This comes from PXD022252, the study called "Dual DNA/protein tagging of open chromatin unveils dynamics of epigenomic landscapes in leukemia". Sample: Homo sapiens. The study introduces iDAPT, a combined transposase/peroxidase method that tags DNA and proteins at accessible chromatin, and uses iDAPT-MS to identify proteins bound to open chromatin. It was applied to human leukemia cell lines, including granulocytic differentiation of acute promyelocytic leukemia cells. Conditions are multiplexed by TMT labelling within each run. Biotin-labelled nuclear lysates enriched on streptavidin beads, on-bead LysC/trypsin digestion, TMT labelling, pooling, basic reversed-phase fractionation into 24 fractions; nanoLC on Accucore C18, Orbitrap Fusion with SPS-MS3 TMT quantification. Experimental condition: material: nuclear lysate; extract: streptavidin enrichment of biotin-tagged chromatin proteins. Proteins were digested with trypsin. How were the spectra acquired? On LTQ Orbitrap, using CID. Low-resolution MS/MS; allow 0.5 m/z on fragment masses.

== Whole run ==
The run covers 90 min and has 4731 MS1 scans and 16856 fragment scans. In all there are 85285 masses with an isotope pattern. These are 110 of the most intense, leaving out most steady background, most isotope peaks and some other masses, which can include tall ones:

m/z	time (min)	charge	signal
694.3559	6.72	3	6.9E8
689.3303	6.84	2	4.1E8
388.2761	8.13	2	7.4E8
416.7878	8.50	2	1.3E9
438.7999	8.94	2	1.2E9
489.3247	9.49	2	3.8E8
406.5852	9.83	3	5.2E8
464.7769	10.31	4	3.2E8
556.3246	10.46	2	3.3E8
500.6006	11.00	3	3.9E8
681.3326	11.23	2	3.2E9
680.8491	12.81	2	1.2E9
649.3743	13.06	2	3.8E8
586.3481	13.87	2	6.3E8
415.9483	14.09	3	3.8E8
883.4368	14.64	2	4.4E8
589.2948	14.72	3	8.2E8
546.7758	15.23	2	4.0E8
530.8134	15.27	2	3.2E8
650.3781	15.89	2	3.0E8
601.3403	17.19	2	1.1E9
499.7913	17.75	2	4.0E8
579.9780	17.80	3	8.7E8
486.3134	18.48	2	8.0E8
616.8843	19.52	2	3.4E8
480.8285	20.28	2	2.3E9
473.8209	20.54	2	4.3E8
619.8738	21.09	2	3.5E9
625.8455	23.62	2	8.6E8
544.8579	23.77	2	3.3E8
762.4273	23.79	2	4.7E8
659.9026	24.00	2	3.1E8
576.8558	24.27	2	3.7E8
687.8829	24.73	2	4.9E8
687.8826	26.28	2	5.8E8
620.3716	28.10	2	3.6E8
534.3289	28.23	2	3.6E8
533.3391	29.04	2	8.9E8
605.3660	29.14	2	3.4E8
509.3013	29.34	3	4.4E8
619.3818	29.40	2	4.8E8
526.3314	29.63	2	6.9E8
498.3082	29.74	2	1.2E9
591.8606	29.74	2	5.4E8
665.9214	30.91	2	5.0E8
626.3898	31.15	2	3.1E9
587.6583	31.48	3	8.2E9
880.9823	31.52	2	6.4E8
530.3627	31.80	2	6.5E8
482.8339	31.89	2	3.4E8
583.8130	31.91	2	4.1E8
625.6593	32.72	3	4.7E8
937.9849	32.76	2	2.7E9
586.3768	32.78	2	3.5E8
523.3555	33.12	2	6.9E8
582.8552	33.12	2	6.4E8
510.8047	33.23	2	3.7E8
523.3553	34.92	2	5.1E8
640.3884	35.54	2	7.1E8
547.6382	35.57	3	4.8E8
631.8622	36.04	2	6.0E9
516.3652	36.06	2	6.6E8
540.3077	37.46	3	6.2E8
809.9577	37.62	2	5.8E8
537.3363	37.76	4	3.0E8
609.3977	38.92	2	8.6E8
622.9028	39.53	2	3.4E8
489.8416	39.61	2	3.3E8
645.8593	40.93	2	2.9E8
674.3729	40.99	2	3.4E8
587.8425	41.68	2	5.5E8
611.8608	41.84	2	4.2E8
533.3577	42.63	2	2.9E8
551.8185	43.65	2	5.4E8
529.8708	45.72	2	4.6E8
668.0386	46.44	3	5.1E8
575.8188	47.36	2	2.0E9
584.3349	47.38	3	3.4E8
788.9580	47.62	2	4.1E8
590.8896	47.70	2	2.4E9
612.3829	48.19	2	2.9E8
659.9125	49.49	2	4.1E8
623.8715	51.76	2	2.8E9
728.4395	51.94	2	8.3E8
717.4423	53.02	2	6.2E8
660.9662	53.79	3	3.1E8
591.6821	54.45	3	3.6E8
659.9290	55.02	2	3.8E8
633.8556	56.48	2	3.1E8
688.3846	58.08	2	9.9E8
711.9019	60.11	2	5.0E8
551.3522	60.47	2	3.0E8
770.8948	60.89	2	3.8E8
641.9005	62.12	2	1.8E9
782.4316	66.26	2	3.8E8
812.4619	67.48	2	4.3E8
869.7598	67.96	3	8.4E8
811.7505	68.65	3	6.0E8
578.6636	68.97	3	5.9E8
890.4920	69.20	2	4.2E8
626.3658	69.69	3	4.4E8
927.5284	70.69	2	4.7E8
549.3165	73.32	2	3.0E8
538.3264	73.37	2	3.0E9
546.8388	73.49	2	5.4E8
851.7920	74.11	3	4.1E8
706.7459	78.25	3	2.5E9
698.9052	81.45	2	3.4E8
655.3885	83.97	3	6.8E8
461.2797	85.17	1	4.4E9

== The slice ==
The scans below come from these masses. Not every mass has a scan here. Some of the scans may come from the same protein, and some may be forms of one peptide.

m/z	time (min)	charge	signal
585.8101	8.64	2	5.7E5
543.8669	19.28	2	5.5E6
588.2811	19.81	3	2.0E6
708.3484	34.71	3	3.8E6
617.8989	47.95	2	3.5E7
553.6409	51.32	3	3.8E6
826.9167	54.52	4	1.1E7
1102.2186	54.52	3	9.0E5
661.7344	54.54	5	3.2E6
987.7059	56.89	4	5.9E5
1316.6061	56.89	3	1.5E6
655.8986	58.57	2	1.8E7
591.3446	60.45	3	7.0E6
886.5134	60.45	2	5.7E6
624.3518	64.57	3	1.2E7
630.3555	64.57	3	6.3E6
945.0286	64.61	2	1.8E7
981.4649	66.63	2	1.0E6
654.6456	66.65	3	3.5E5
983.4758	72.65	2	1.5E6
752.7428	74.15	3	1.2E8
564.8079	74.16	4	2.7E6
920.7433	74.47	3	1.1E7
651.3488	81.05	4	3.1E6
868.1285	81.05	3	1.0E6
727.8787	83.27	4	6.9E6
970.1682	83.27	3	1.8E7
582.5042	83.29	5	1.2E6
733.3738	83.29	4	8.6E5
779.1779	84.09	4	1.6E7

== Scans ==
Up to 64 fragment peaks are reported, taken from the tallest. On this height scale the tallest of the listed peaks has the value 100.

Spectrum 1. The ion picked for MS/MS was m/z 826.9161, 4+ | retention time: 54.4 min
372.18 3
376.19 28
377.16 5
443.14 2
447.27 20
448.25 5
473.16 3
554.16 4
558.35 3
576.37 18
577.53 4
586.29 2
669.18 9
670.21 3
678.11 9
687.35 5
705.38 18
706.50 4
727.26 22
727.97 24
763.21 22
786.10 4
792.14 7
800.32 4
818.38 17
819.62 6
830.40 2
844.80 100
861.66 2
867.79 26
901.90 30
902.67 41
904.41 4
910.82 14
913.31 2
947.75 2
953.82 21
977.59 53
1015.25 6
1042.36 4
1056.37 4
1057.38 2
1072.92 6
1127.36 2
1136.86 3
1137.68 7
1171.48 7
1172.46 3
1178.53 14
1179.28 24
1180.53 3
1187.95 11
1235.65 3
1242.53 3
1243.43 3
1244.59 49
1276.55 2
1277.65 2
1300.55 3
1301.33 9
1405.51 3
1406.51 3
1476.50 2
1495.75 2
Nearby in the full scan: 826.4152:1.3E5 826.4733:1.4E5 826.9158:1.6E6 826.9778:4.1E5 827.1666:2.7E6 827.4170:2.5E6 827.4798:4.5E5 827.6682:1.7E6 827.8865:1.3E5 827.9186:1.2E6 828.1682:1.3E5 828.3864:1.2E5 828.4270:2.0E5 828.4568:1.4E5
Top hit: [TMT6plex]-APEAAAAEREEVAYDPEDETILEEAK[TMT6plex], 0.99
Fragment annotation: y1 at 376.19, y1 13C at 377.16, y2 at 447.27, y2 13C at 448.25, y3-H2O at 558.35, y3 at 576.37, y3 13C at 577.53, b5 at 669.18, b5 13C at 670.21, b11(2+) at 678.11, y4-H2O at 687.35, y4 at 705.38, y4 13C at 706.50, b12(2+) at 727.26, b13(2+) at 763.21, y5 at 818.38, b14(2+) at 844.80, b15(2+) at 901.90, b20-H2O(2+) at 1178.53, b20(2+) at 1187.95, y9 at 1276.55, b22(2+) at 1300.55

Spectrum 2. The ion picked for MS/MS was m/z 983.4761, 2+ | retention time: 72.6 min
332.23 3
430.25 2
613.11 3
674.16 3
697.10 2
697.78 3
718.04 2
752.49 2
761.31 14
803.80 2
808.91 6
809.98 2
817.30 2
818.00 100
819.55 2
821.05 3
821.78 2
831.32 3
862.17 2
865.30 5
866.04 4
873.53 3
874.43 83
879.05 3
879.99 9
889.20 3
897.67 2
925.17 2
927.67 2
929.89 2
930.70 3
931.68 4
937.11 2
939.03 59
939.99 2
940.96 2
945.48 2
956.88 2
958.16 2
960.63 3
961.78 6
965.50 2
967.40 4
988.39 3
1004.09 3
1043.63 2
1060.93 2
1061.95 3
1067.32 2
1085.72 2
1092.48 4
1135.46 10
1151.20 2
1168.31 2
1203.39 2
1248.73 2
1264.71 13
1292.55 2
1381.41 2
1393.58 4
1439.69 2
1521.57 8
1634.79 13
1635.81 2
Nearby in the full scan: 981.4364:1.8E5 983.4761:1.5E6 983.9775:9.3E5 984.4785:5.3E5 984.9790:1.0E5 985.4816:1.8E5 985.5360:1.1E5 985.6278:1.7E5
Top hit: [TMT6plex]-EADESLNFEEQILEA, 0.99
Fragment annotation: y3 at 332.23, b2 at 430.25, b4 at 674.16, b5 at 761.31, y7 at 831.32, b6 at 874.43, b7 at 988.39, y9 at 1092.48, b8 at 1135.46, b9 at 1264.71, y11 at 1292.55, b10 at 1393.58, b11 at 1521.57, b12 at 1634.79, b12 13C at 1635.81

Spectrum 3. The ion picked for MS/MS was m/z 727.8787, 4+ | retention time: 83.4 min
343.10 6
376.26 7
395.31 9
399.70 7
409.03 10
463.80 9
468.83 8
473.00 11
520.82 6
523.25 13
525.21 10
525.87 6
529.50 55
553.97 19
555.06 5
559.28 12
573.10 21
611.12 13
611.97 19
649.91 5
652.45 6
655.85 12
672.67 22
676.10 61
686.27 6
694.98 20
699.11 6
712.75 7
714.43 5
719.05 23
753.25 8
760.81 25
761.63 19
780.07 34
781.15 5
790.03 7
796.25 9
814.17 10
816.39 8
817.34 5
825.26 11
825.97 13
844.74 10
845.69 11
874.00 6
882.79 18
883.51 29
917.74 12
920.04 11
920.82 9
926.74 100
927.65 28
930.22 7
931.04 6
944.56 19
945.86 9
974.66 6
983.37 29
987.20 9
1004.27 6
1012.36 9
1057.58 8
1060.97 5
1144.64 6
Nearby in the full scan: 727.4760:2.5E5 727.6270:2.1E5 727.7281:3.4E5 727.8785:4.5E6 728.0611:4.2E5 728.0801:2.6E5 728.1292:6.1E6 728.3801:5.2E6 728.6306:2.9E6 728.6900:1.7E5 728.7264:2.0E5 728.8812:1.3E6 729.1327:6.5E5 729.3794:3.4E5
Top hit: [TMT6plex]-ISELGSQLSDEAVEDGLFHEFK[TMT6plex], 0.99
Fragment annotation: b1 at 343.10, y1 at 376.26, y4(2+) at 395.31, y5(2+) at 468.83, y2 at 523.25, b8(2+) at 529.50, y7(2+) at 553.97, b3 at 559.28, y3 at 652.45, y15(3+) at 655.85, y9(2+) at 676.10, b11(2+) at 694.98, y11(2+) at 760.81, b13(2+) at 780.07, b14(2+) at 844.74, y13-H2O(2+) at 874.00, y13(2+) at 882.79, y14(2+) at 926.74, b7 at 944.56, y15(2+) at 983.37, b17(2+) at 987.20, b8 at 1057.58, b9 at 1144.64

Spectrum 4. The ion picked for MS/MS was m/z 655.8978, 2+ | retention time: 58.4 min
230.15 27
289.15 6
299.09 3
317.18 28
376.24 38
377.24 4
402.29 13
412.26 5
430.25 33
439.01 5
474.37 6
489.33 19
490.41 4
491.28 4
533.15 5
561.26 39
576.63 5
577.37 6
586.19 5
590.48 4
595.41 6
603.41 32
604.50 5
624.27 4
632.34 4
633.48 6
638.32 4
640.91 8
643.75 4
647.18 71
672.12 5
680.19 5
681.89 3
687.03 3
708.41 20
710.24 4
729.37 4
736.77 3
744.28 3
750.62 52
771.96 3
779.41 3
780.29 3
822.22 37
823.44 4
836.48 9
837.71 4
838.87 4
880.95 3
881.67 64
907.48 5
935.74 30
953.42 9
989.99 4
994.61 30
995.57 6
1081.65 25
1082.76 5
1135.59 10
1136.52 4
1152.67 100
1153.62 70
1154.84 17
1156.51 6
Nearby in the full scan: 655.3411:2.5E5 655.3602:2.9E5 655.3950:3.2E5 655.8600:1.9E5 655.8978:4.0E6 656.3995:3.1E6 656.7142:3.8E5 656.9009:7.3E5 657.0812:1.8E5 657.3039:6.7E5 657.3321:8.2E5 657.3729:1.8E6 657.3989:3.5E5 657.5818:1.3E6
Top hit: [TMT6plex]-SIMFNLK[TMT6plex], 0.60; else [TMT6plex]-SLMFNLK[TMT6plex], 0.40
Fragment annotation under the best match: a1 at 289.15, b1 at 317.18, y1 at 376.24, y1 13C at 377.24, a2 at 402.29, b2-H2O at 412.26, b2 at 430.25, y2 at 489.33, y2 13C at 490.41, b3 at 561.26, y3 at 603.41, y3 13C at 604.50, parent-H2O(2+) at 647.18, b4 at 708.41, y4 at 750.62, y5 at 881.67, a6 at 907.48, y6 at 994.61, y6 13C at 995.57

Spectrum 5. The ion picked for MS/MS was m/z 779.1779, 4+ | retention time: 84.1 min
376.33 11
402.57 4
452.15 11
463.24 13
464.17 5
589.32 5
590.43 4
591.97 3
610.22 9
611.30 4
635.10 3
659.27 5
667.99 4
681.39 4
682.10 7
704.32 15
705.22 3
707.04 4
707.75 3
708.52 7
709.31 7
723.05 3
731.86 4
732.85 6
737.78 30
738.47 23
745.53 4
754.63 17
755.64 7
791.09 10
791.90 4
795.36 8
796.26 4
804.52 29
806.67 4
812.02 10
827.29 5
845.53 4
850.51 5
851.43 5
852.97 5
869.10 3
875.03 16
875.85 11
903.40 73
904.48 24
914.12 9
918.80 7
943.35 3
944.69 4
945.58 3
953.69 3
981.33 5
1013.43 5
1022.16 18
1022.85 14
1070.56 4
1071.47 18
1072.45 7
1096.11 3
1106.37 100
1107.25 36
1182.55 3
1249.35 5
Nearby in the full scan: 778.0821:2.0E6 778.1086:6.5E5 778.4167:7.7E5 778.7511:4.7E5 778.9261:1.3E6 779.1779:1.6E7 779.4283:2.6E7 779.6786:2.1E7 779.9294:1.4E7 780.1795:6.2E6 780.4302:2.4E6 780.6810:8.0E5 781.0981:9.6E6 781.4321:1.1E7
Top hit: [TMT6plex]-TTAEDGVPAPPLLDPIVQQFGQFSK[TMT6plex], 0.90
Fragment annotation: y1 at 376.33, b7(2+) at 452.15, y2 at 463.24, y2 13C at 464.17, y3 at 610.22, y3 13C at 611.30, b13-H2O(2+) at 737.78, y4 at 738.47, y11(2+) at 754.63, y5 at 795.36, y5 13C at 796.26, y12(2+) at 812.02, b7 at 903.40, b7 13C at 904.48, y16(2+) at 1022.16, b18(2+) at 1022.85, y7 at 1070.56, b9 at 1071.47, b9 13C at 1072.45, y18(2+) at 1106.37

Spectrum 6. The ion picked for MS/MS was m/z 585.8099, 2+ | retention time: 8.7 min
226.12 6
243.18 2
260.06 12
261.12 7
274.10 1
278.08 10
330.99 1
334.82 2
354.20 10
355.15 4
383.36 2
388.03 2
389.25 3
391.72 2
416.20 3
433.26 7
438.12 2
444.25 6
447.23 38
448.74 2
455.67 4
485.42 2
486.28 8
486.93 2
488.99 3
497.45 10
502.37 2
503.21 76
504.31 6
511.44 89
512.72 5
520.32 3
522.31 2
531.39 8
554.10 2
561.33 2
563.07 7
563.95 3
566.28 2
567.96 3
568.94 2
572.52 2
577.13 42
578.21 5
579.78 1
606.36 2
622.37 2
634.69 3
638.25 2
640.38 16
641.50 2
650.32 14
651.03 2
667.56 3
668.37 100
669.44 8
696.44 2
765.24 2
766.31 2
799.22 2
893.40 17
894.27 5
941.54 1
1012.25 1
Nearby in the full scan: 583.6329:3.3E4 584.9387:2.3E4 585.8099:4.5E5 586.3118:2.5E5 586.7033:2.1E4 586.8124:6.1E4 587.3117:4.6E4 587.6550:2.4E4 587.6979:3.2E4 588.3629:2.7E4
Top hit: [TMT6plex]-TLSHPQQM, 0.99
Fragment annotation: y2-H2O at 260.06, y2 at 278.08, a2 at 416.20, b2 at 444.25, b6(2+) at 447.23, y4-NH3 at 486.28, y4 at 503.21, y4 13C at 504.31, b7(2+) at 511.44, b3 at 531.39, parent-H2O(2+) at 577.13, y5 or a4 at 640.38, b4-H2O at 650.32, b4 at 668.37, b4 13C at 669.44, b6 at 893.40, b6 13C at 894.27

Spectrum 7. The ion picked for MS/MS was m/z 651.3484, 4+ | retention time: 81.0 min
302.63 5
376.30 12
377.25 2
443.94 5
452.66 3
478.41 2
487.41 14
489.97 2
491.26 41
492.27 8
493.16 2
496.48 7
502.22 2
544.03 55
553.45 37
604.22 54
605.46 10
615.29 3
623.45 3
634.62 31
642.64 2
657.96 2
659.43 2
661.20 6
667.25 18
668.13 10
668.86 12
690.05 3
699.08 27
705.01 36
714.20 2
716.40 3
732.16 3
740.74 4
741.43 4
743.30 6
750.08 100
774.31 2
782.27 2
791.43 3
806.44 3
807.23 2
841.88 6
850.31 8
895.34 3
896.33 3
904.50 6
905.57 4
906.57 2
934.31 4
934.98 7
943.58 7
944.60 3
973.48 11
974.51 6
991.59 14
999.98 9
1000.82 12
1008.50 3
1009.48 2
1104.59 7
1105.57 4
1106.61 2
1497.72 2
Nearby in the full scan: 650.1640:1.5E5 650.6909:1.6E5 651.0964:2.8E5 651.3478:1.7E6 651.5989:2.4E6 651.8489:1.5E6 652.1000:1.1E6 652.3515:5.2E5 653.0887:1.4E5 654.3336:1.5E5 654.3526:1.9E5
Top hit: [TMT6plex]-MTLDTLSIYETPSM[Oxidation]GLLDK[TMT6plex], 0.99
Fragment annotation: y3(2+) at 302.63, y1 at 376.30, y1 13C at 377.25, y2 at 491.26, y2 13C at 492.27, y8(2+) at 553.45, y3 or y9(2+) at 604.22, b9(2+) at 634.62, y10-H2O(2+) at 659.43, b10(2+) at 699.08, y11(2+) at 750.08, b5 at 791.43, y12(2+) at 806.44, y13(2+) at 850.31, b15(2+) at 943.58, b7-H2O at 973.48, b7-H2O 13C at 974.51, b16(2+) at 999.98, y7 at 1008.50, y7 13C at 1009.48, b8 at 1104.59, b11 at 1497.72

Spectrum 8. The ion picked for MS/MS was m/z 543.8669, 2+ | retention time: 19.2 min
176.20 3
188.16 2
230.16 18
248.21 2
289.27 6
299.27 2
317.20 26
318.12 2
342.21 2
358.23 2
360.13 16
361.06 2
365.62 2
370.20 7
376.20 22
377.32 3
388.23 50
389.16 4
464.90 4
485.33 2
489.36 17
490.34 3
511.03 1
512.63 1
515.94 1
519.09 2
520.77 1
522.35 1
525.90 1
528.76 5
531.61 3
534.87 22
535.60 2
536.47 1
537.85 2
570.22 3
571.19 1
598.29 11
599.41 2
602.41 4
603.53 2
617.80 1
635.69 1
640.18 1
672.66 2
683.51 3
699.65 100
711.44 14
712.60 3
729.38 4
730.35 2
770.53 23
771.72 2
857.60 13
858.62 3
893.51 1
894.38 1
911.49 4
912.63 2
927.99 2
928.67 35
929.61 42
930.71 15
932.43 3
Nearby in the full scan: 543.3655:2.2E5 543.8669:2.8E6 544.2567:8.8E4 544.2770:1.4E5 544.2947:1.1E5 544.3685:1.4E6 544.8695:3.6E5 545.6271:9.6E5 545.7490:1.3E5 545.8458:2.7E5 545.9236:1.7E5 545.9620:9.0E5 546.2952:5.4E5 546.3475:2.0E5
Top hit: no peptide assigned

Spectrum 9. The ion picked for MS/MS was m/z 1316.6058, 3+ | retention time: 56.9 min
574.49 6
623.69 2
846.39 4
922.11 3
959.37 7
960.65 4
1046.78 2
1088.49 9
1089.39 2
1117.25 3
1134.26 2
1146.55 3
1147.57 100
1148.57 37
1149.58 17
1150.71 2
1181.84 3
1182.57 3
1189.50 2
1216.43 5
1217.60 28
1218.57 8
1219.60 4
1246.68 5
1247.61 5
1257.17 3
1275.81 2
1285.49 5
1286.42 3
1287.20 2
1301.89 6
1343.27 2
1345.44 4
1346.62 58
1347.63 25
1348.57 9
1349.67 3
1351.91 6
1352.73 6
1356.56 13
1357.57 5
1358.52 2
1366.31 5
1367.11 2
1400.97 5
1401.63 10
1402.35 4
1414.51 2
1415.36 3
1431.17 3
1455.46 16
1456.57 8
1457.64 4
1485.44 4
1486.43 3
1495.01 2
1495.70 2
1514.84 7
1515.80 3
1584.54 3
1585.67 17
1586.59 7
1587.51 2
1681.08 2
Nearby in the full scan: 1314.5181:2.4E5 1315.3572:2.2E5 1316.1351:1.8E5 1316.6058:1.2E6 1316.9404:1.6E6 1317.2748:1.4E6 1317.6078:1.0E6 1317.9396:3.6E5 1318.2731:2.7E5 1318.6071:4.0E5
Top hit: [TMT6plex]-GMVAEEIEEEPAAGDDEELEEEAVPQDESSQK[TMT6plex], 0.90
Fragment annotation: b6 at 846.39, b7 at 959.37, b8 at 1088.49, b8 13C at 1089.39, y8 at 1147.57, y8 13C at 1148.57, b9 at 1217.60, b9 13C at 1218.57, y9 at 1246.68, b10 at 1346.62, b10 13C at 1347.63, y23(2+) at 1366.31, b12 at 1514.84, b12 13C at 1515.80, b13 at 1585.67, b13 13C at 1586.59

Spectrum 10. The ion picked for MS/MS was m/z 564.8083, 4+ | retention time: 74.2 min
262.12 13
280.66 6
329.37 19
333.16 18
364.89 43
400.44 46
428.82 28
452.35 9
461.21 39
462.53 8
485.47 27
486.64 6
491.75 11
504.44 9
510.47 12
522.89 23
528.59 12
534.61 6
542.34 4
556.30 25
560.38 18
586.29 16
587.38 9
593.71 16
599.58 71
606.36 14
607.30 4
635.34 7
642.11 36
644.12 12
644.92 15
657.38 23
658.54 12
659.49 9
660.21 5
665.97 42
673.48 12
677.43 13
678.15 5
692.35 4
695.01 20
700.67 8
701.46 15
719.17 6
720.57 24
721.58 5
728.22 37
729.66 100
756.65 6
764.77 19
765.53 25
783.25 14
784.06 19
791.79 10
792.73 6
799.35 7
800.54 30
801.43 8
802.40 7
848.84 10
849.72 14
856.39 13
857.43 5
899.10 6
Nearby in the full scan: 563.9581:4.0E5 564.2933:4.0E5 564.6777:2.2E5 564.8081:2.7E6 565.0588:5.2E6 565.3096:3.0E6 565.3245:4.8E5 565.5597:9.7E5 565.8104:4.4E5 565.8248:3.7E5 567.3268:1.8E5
Top hit: [TMT6plex]-LNEAAAGLNQAATELVQASR, 0.99
Fragment annotation: y2 at 262.12, y5(2+) at 280.66, y3 at 333.16, b5(2+) at 364.89, b6(2+) at 400.44, y8(2+) at 452.35, y4 at 461.21, b3 at 586.29, b10(2+) at 606.36, y12-H2O(2+) at 635.34, b11(2+) at 642.11, b4 at 657.38, b4 13C at 658.54, y6 at 673.48, b12(2+) at 677.43, b13(2+) or b5 at 728.22, y14(2+) at 729.66, b6 at 799.35, y16(2+) at 800.54, b15(2+) at 848.84, b7 at 856.39, b7 13C at 857.43

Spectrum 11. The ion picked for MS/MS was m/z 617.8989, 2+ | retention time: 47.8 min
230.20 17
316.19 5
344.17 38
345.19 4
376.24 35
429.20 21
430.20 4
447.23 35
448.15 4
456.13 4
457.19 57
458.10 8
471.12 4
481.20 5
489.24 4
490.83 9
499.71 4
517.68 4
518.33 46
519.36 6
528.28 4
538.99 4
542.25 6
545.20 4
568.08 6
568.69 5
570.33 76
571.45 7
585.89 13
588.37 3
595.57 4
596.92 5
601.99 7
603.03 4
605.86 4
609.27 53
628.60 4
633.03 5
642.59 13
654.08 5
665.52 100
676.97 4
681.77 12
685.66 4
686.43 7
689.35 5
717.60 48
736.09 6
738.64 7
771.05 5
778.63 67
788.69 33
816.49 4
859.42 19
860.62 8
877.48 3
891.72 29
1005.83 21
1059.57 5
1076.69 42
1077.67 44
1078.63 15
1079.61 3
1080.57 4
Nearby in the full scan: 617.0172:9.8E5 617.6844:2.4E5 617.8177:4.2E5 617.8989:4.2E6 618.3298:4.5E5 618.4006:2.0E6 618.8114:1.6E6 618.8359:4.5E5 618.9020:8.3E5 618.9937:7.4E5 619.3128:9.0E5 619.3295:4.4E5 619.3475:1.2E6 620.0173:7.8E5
Top hit: [TMT6plex]-NLLFAAK[TMT6plex], 0.99
Fragment annotation: a1 at 316.19, b1 at 344.17, y1 at 376.24, a2 or y2-H2O at 429.20, y2 at 447.23, y2 13C at 448.15, b2 at 457.19, b2 13C at 458.10, y3 at 518.33, y3 13C at 519.36, a3 at 542.25, b3 at 570.33, b3 13C at 571.45, parent-H2O(2+) at 609.27, y4 at 665.52, b4 at 717.60, y5 at 778.63, b5 at 788.69, b6 at 859.42, b6 13C at 860.62, y6 at 891.72

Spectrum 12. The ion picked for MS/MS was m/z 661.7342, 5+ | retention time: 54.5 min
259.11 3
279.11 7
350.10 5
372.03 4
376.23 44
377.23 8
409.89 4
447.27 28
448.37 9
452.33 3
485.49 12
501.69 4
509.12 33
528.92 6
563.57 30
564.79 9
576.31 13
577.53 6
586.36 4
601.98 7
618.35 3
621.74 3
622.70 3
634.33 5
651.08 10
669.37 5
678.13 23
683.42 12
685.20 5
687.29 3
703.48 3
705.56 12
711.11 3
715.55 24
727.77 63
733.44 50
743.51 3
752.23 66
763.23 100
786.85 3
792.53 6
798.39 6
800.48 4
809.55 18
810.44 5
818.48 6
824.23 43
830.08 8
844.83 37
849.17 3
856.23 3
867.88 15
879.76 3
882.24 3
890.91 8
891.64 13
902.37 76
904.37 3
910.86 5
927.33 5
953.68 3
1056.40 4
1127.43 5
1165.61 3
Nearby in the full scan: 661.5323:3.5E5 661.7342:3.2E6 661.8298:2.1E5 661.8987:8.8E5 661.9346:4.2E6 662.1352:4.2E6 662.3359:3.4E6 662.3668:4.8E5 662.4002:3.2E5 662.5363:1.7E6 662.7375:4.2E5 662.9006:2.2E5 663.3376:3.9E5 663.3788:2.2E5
The same neutral mass as scan 1, at another charge and at about the same time. The peaks in common include scan 1's b13(2+), b14(2+), b15(2+), y1, y2, y3, y4 and y5.
Top hit: [TMT6plex]-APEAAAAEREEVAYDPEDETILEEAK[TMT6plex], 0.99
Fragment annotation: y1 at 376.23, y1 13C at 377.23, y2 at 447.27, y2 13C at 448.37, y3 at 576.31, b5 at 669.37, b11(2+) at 678.13, y4-H2O at 687.29, y10(2+) at 703.48, y4 at 705.56, b12(2+) at 727.77, y11(2+) at 752.23, b13(2+) at 763.23, y12(2+) at 809.55, y5 at 818.48, b14(2+) at 844.83, y13(2+) at 890.91, b15(2+) at 902.37

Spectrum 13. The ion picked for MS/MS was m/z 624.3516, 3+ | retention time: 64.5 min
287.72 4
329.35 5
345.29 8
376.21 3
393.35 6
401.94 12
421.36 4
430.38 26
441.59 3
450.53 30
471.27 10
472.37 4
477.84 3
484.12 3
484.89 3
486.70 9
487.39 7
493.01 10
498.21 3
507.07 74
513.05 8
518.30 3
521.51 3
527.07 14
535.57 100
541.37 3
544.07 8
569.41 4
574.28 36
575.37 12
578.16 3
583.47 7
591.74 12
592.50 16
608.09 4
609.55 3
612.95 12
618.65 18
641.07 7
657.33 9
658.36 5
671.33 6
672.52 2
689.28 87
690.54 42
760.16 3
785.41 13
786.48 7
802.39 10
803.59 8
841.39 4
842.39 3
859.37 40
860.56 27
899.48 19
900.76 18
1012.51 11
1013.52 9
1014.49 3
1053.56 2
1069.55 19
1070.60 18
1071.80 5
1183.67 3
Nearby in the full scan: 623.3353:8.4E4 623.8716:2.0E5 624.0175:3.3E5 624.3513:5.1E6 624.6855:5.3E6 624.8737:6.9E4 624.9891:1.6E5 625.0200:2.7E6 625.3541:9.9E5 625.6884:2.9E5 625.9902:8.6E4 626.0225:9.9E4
Top hit: [TMT6plex]-QIWQNLGLDDT[Dehydrated]K[TMT6plex], 0.60; else [TMT6plex]-QIWQNLGLDD[Dehydrated]TK[TMT6plex], 0.15; else [TMT6plex]-QIWQNLGLD[Dehydrated]DTK[TMT6plex], 0.15
Fragment annotation under the best match: y3(2+) at 287.72, y4(2+) at 345.29, y1 at 376.21, y5(2+) at 401.94, y6(2+) at 430.38, b2 at 471.27, b2 13C at 472.37, y7(2+) at 486.70, b6(2+) at 507.07, b7(2+) at 535.57, y8(2+) at 544.07, y3 at 574.28, y3 13C at 575.37, b8(2+) at 591.74, parent-H2O(3+) at 618.65, b3 at 657.33, b3 13C at 658.36, y4-H2O at 671.33, y4-H2O 13C at 672.52, y4 at 689.28, b4 at 785.41, b4 13C at 786.48, y5 at 802.39, y6-H2O at 841.39, y6 at 859.37, y6 13C at 860.56, b5 at 899.48, b6 at 1012.51, b6 13C at 1013.52, b7 at 1069.55

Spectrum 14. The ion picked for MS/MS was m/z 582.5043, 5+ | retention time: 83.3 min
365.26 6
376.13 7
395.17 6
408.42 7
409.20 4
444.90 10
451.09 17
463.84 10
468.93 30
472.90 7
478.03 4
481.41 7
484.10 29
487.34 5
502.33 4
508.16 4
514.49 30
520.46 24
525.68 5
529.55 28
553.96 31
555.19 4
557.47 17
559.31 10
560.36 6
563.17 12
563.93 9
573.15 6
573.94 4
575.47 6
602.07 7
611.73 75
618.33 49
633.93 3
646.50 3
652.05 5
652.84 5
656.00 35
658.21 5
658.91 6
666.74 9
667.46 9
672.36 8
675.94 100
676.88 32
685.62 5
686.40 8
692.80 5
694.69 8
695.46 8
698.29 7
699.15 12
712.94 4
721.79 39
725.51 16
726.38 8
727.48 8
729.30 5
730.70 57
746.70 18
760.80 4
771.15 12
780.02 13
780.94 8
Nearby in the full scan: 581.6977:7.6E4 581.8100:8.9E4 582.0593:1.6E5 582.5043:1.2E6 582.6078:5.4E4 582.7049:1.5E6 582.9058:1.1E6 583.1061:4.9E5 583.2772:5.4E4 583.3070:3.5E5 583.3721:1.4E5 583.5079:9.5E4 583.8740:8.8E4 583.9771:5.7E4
Same neutral mass as scan 3, at another charge and at about the same time. Shared peaks include that scan's b3, b13(2+), y5(2+), y7(2+), y9(2+) and y15(3+).
Top hit: [TMT6plex]-ISELGSQLSDEAVEDGLFHEFK[TMT6plex], 0.99
Fragment annotation: y5(2+) at 468.93, y7(2+) at 553.96, b3 at 559.31, y14(3+) at 618.33, y15(3+) at 656.00, b4 at 672.36, y9(2+) at 675.94, y10(2+) at 725.51, b5 at 729.30, b12(2+) at 730.70, y18(3+) at 746.70, b13(2+) at 780.02

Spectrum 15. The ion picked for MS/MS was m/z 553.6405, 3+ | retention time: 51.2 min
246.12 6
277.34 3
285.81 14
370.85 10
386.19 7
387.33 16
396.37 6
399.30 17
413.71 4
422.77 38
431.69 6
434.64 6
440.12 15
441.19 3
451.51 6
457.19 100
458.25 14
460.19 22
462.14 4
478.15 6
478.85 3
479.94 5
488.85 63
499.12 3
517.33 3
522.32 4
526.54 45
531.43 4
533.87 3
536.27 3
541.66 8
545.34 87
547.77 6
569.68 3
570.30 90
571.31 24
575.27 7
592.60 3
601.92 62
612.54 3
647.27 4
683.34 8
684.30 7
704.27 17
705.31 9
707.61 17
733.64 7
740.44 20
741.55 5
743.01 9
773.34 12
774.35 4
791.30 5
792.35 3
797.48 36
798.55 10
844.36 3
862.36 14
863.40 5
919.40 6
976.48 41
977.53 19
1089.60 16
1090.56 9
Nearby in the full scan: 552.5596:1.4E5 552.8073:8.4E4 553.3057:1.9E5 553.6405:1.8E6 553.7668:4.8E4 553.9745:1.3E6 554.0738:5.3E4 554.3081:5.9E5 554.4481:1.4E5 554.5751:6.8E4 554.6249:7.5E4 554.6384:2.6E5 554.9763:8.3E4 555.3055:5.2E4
Top hit: [TMT6plex]-TMLESAGGLIQT[Dehydrated]AR, 0.90
Fragment annotation: y2 at 246.12, y5(2+) at 285.81, y7(2+) at 370.85, y8(2+) at 399.30, y9(2+) at 434.64, y4-NH3 at 440.12, y4-NH3 13C at 441.19, y4 at 457.19, y4 13C at 458.25, b7(2+) at 460.19, b2 at 462.14, y10(2+) at 478.15, b8(2+) at 488.85, b9-H2O(2+) at 536.27, b9(2+) at 545.34, y5 at 570.30, y5 13C at 571.31, b3 at 575.27, b10(2+) at 601.92, y6 at 683.34, b4 at 704.27, b4 13C at 705.31, b12(2+) at 707.61, y7 at 740.44, y7 13C at 741.55, b13(2+) at 743.01, b5-H2O at 773.34, b5-H2O 13C at 774.35, b5 at 791.30, b5 13C at 792.35, y8 at 797.48, y8 13C at 798.55, b6-H2O at 844.36, b6 at 862.36, b6 13C at 863.40, b7 at 919.40, b8 at 976.48, b8 13C at 977.53, b9 at 1089.60, b9 13C at 1090.56

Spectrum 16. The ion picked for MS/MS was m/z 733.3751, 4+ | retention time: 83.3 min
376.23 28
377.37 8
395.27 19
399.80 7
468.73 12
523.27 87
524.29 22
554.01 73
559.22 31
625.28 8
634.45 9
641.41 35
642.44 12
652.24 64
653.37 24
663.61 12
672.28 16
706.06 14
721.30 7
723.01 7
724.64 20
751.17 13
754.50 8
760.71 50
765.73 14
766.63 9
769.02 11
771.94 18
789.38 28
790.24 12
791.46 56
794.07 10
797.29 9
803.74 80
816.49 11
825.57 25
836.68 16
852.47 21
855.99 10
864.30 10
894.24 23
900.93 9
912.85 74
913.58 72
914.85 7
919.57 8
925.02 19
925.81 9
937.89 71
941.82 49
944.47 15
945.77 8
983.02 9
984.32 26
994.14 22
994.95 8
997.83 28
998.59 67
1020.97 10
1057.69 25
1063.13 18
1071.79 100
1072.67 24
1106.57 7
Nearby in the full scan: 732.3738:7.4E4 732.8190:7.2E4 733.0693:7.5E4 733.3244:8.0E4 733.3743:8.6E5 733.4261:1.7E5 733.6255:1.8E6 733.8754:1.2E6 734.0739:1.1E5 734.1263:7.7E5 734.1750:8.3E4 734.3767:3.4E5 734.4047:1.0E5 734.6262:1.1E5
Against scan 3, this peptide measures about 21.99 Da heavier. The peaks in common include scan 3's b7, y1, y2, y3, y4(2+), y5(2+), y7(2+) and y11(2+). Moved by the same mass, divided by the ion's charge: that scan's y14(2+) to 937.89, y15(2+) to 994.14.
Top hit: [TMT6plex]-ISELGSQLSDEAVEDGLFHEFK[TMT6plex], carrying a sodium ion in place of a proton (+21.982 Da) at an undetermined site, 0.90
Fragment annotation: y1 at 376.23, y1 13C at 377.37, y4(2+) at 395.27, y5(2+) at 468.73, y2 at 523.27, y2 13C at 524.29, y7(2+) at 554.01, b3 at 559.22, b10(2+) at 641.41, y3 at 652.24, y3 13C at 653.37, b4 at 672.28, y11(2+) at 760.71, y4 at 789.38, y4 13C at 790.24, b6 or y12-H2O(2+) at 816.49, y12(2+) at 825.57, b15(2+) at 912.85, y5-NH3 at 919.57, y14(2+) at 937.89, b16(2+) at 941.82, b7 at 944.47, y15(2+) at 994.14, b18(2+) at 1071.79, y7 at 1106.57

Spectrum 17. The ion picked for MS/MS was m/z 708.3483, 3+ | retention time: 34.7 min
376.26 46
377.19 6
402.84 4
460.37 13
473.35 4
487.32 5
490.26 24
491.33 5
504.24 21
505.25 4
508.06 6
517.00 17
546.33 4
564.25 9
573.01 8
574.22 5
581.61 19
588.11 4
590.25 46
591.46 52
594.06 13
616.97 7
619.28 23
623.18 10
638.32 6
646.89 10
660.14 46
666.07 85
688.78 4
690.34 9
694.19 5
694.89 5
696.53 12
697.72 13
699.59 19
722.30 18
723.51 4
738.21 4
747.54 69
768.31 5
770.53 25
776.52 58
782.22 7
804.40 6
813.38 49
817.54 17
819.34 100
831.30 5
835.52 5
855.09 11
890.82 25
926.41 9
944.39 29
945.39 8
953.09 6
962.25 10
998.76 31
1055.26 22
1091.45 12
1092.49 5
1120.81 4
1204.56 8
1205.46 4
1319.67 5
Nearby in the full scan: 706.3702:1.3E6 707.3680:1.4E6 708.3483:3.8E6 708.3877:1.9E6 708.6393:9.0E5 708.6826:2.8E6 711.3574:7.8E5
Top hit: TVEEEDQIFLDGQENK[TMT6plex], 0.99
Fragment annotation: y1 at 376.26, y1 13C at 377.19, y5(2+) at 402.84, y6(2+) at 460.37, y2 at 490.26, y2 13C at 491.33, y7(2+) at 517.00, b9(2+) at 546.33, b5 at 588.11, y8(2+) at 590.25, y3 at 619.28, y9(2+) at 646.89, b11(2+) at 660.14, b12(2+) at 688.78, y4 at 747.54, y11(2+) at 768.31, y5 at 804.40, b7-H2O at 813.38, b14(2+) at 817.54, b7 at 831.30, b8-H2O at 926.41, b8 at 944.39, b8 13C at 945.39, y14-H2O(2+) at 953.09, y14(2+) at 962.25, b9 at 1091.45, b9 13C at 1092.49, b10 at 1204.56, b10 13C at 1205.46, b11 at 1319.67

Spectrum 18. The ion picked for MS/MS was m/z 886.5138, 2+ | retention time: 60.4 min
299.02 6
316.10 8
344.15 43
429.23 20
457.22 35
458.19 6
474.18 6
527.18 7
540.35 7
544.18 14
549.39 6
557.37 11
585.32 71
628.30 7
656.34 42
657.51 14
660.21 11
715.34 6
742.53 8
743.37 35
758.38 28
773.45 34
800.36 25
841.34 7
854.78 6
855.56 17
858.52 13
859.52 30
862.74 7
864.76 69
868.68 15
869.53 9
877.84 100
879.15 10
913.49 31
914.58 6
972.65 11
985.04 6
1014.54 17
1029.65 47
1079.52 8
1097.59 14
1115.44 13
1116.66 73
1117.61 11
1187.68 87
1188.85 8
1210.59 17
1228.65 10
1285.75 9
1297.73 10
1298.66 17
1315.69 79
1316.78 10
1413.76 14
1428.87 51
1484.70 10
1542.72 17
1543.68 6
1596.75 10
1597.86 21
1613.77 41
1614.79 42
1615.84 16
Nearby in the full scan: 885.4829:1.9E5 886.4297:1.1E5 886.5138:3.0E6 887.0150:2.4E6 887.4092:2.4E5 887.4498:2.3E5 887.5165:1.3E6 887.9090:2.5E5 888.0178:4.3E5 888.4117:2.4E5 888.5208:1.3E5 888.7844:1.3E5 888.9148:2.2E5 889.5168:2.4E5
Top hit: [TMT6plex]-NLQASGLTTLGQALR, 0.99
Fragment annotation: a1 at 316.10, b1 at 344.15, a2 at 429.23, b2 at 457.22, b2 13C at 458.19, y5-NH3 at 527.18, y5 at 544.18, a3 at 557.37, b3 at 585.32, a4 at 628.30, b4 at 656.34, b5 at 743.37, y7 at 758.38, b6 at 800.36, y8-H2O at 841.34, y8 at 859.52, parent-H2O(2+) at 877.84, b7 at 913.49, b7 13C at 914.58, y9 at 972.65, b8 at 1014.54, y10 at 1029.65, b9-H2O at 1097.59, b9 at 1115.44, y11 at 1116.66, y11 13C at 1117.61, y12 at 1187.68, y12 13C at 1188.85, b10-H2O at 1210.59, b10 at 1228.65, b11 at 1285.75, y13-H2O at 1297.73, y13-NH3 at 1298.66, y13 at 1315.69, y13 13C at 1316.78, b12 at 1413.76, y14 at 1428.87, b13 at 1484.70, b14 at 1597.86

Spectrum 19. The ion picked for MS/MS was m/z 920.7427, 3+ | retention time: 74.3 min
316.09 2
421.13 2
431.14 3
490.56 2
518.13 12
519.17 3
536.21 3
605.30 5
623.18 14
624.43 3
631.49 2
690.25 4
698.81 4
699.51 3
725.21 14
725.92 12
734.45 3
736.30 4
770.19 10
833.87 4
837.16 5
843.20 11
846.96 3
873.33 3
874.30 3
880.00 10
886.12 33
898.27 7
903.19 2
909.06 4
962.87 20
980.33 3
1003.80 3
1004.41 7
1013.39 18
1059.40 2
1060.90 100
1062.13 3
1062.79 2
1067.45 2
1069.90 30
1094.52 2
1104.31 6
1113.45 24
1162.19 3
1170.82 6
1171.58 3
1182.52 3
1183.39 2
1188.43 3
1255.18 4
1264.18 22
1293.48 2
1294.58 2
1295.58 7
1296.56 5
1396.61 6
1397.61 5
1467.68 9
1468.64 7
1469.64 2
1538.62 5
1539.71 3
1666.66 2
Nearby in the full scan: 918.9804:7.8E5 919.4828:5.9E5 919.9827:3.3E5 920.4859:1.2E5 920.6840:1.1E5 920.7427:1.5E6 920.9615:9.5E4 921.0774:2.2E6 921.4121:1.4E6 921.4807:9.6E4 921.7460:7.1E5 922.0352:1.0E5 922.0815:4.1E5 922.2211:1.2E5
Top hit: [TMT6plex]-DEYDDLSDLTAAQQETLSDWES, 0.99
Fragment annotation: y3 at 421.13, y4-H2O at 518.13, y4-H2O 13C at 519.17, y4 at 536.21, y5-H2O at 605.30, y5 at 623.18, b11-H2O(2+) at 725.21, y6 at 736.30, b12(2+) at 770.19, b13(2+) at 833.87, b15(2+) at 962.87, b6 at 980.33, b16(2+) at 1013.39, b17-H2O(2+) at 1060.90, b7 at 1067.45, b17(2+) at 1069.90, y9 at 1094.52, b18(2+) at 1113.45, b8 at 1182.52, b8 13C at 1183.39, y11 at 1293.48, y11 13C at 1294.58, b9 at 1295.58, b9 13C at 1296.56, b10 at 1396.61, b10 13C at 1397.61, b11 at 1467.68, b11 13C at 1468.64, b12 at 1538.62, b12 13C at 1539.71, b13 at 1666.66

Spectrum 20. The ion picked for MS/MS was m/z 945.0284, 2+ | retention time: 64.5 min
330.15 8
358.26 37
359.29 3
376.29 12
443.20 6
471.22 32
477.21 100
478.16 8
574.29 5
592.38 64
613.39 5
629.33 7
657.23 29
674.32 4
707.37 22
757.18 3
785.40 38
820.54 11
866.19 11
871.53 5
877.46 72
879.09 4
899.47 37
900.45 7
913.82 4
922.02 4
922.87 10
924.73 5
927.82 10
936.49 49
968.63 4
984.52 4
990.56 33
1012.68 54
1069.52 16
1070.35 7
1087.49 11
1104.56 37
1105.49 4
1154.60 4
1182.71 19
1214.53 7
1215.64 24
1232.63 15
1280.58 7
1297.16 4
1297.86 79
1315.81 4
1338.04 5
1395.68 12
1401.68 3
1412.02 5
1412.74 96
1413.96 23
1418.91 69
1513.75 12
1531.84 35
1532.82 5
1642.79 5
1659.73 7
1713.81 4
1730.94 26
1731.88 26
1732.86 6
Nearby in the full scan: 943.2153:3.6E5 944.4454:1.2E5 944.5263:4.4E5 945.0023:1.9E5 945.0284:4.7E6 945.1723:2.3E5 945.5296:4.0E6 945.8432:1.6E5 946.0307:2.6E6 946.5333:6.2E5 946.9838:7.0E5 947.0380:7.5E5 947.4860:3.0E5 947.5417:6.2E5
Top hit: [TMT6plex]-QIWQNLGLDDTK[TMT6plex], 0.99
Fragment annotation: a1 at 330.15, b1 at 358.26, y1 at 376.29, a2 at 443.20, b2 at 471.22, y2 at 477.21, y2 13C at 478.16, y3-H2O at 574.29, y3 at 592.38, a3 at 629.33, b3 at 657.23, y4 at 707.37, b4 at 785.40, y5 at 820.54, a5 at 871.53, y6 at 877.46, b5 at 899.47, b5 13C at 900.45, parent-H2O(2+) at 936.49, a6 at 984.52, y7 at 990.56, b6 at 1012.68, b7 at 1069.52, b7 13C at 1070.35, y8-NH3 at 1087.49, y8 at 1104.56, y8 13C at 1105.49, a8 at 1154.60, b8 at 1182.71, y9-H2O at 1214.53, y9-NH3 at 1215.64, y9 at 1232.63, b9-NH3 at 1280.58, b9 at 1297.86, b10-NH3 at 1395.68, y10-NH3 at 1401.68, b10 at 1412.74, y10 at 1418.91, b11 at 1513.75, y11 at 1531.84, y11 13C at 1532.82

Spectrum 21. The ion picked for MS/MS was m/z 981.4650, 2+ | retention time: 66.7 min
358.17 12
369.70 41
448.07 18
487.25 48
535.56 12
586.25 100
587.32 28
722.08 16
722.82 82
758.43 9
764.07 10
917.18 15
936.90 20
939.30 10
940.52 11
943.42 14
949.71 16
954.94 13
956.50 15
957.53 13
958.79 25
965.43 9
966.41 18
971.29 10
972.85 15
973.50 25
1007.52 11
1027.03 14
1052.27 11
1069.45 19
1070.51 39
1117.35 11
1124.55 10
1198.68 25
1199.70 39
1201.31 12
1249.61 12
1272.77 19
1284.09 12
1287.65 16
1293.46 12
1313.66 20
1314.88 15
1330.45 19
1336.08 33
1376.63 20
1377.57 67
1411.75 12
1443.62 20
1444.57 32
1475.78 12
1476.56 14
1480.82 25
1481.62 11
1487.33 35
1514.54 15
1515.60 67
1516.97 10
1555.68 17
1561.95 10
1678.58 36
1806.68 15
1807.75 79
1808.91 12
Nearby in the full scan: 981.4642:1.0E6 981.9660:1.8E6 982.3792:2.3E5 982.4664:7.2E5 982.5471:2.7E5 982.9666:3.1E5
Top hit: [TMT6plex]-QEVPSWLENMAYEH, 0.99
Fragment annotation: b1 at 358.17, y3 at 448.07, b2 at 487.25, b3 at 586.25, b3 13C at 587.32, y6 at 764.07, b6-NH3 at 939.30, b6 at 956.50, b7 at 1069.45, b8 at 1198.68, y11 at 1376.63, b10 at 1443.62, y12 at 1475.78, b11 at 1514.54, b13 at 1806.68

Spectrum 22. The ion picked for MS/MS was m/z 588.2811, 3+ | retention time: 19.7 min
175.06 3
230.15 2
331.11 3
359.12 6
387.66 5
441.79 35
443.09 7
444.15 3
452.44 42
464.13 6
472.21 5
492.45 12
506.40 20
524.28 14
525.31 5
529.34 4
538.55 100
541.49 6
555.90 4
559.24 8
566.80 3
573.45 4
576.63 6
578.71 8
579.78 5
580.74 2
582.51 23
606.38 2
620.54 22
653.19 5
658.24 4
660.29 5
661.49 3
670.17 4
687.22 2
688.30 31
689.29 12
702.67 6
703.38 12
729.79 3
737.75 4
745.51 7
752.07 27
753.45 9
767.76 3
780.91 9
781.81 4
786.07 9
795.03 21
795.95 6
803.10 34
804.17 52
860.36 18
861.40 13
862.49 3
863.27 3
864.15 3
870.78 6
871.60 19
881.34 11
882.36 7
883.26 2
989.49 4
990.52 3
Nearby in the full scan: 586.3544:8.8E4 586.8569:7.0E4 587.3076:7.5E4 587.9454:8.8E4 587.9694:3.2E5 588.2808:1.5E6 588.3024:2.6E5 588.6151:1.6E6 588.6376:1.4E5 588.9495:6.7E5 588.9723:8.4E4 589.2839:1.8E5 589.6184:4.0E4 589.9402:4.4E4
Top hit: no confident match

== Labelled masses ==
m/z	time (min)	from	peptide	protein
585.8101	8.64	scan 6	[TMT6plex]-TLSHPQQM	TLN1
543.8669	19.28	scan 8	unlabelled	-
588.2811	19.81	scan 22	unlabelled	-
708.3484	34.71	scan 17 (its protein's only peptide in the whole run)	TVEEEDQIFLDGQENK[TMT6plex]	POM121 (or a close relative) (rests on one peptide)
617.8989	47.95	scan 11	[TMT6plex]-NLLFAAK[TMT6plex]	UTP20
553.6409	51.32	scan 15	[TMT6plex]-TMLESAGGLIQT[Dehydrated]AR	TLN1
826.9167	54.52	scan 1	[TMT6plex]-APEAAAAEREEVAYDPEDETILEEAK[TMT6plex]	DIDO1
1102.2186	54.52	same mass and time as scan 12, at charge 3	[TMT6plex]-APEAAAAEREEVAYDPEDETILEEAK[TMT6plex]	DIDO1
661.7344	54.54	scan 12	[TMT6plex]-APEAAAAEREEVAYDPEDETILEEAK[TMT6plex]	DIDO1
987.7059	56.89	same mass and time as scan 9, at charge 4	[TMT6plex]-GMVAEEIEEEPAAGDDEELEEEAVPQDESSQK[TMT6plex]	UTP20
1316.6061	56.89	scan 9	[TMT6plex]-GMVAEEIEEEPAAGDDEELEEEAVPQDESSQK[TMT6plex]	UTP20
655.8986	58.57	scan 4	[TMT6plex]-SIMFNLK[TMT6plex] (I or L uncertain)	DIDO1 (or a close relative)
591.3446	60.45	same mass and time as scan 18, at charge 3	[TMT6plex]-NLQASGLTTLGQALR	INTS6L
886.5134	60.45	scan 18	[TMT6plex]-NLQASGLTTLGQALR	INTS6L
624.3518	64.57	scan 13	[TMT6plex]-QIWQNLGLDDT[Dehydrated]K[TMT6plex] (site uncertain)	AARS1
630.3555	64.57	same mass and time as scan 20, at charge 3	[TMT6plex]-QIWQNLGLDDTK[TMT6plex]	AARS1
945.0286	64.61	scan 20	[TMT6plex]-QIWQNLGLDDTK[TMT6plex]	AARS1
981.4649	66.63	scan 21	[TMT6plex]-QEVPSWLENMAYEH	DDX3X (or a close relative)
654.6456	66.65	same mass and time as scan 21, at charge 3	[TMT6plex]-QEVPSWLENMAYEH	DDX3X (or a close relative)
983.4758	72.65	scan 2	[TMT6plex]-EADESLNFEEQILEA	TLN1
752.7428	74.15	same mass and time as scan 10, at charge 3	[TMT6plex]-LNEAAAGLNQAATELVQASR	TLN1
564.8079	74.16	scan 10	[TMT6plex]-LNEAAAGLNQAATELVQASR	TLN1
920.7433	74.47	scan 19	[TMT6plex]-DEYDDLSDLTAAQQETLSDWES	PGRMC1
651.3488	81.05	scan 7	[TMT6plex]-MTLDTLSIYETPSM[Oxidation]GLLDK[TMT6plex]	EIF3B
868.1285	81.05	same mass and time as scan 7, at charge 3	[TMT6plex]-MTLDTLSIYETPSM[Oxidation]GLLDK[TMT6plex]	EIF3B
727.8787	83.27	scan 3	[TMT6plex]-ISELGSQLSDEAVEDGLFHEFK[TMT6plex]	RBM15
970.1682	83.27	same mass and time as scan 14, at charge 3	[TMT6plex]-ISELGSQLSDEAVEDGLFHEFK[TMT6plex]	RBM15
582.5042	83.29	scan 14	[TMT6plex]-ISELGSQLSDEAVEDGLFHEFK[TMT6plex]	RBM15
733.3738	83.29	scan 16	[TMT6plex]-ISELGSQLSDEAVEDGLFHEFK[TMT6plex] and a sodium ion in place of a proton (+21.982 Da), position not fixed by the fragments	RBM15
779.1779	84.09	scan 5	[TMT6plex]-TTAEDGVPAPPLLDPIVQQFGQFSK[TMT6plex]	DIDO1

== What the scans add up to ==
- Scans 1, 4, 5 and 12: 3 peptides of Death-inducer obliterator 1 (DIDO1, Q9BTC0). These scans cover residues 727-733, 1348-1372 and 1413-1438 of its 2240 residues. 1 of the peptides could also come from a close relative.
- Scans 2, 6, 10 and 15: 4 peptides of Talin-1 (TLN1, Q9Y490). These scans cover residues 1242-1261, 1605-1618, 1752-1759 and 2334-2348 of its 2541 residues.
- Scans 9 and 11: 2 peptides of Small subunit processome component 20 homolog (UTP20, O75691). These scans cover residues 873-904 and 2556-2562 of its 2785 residues.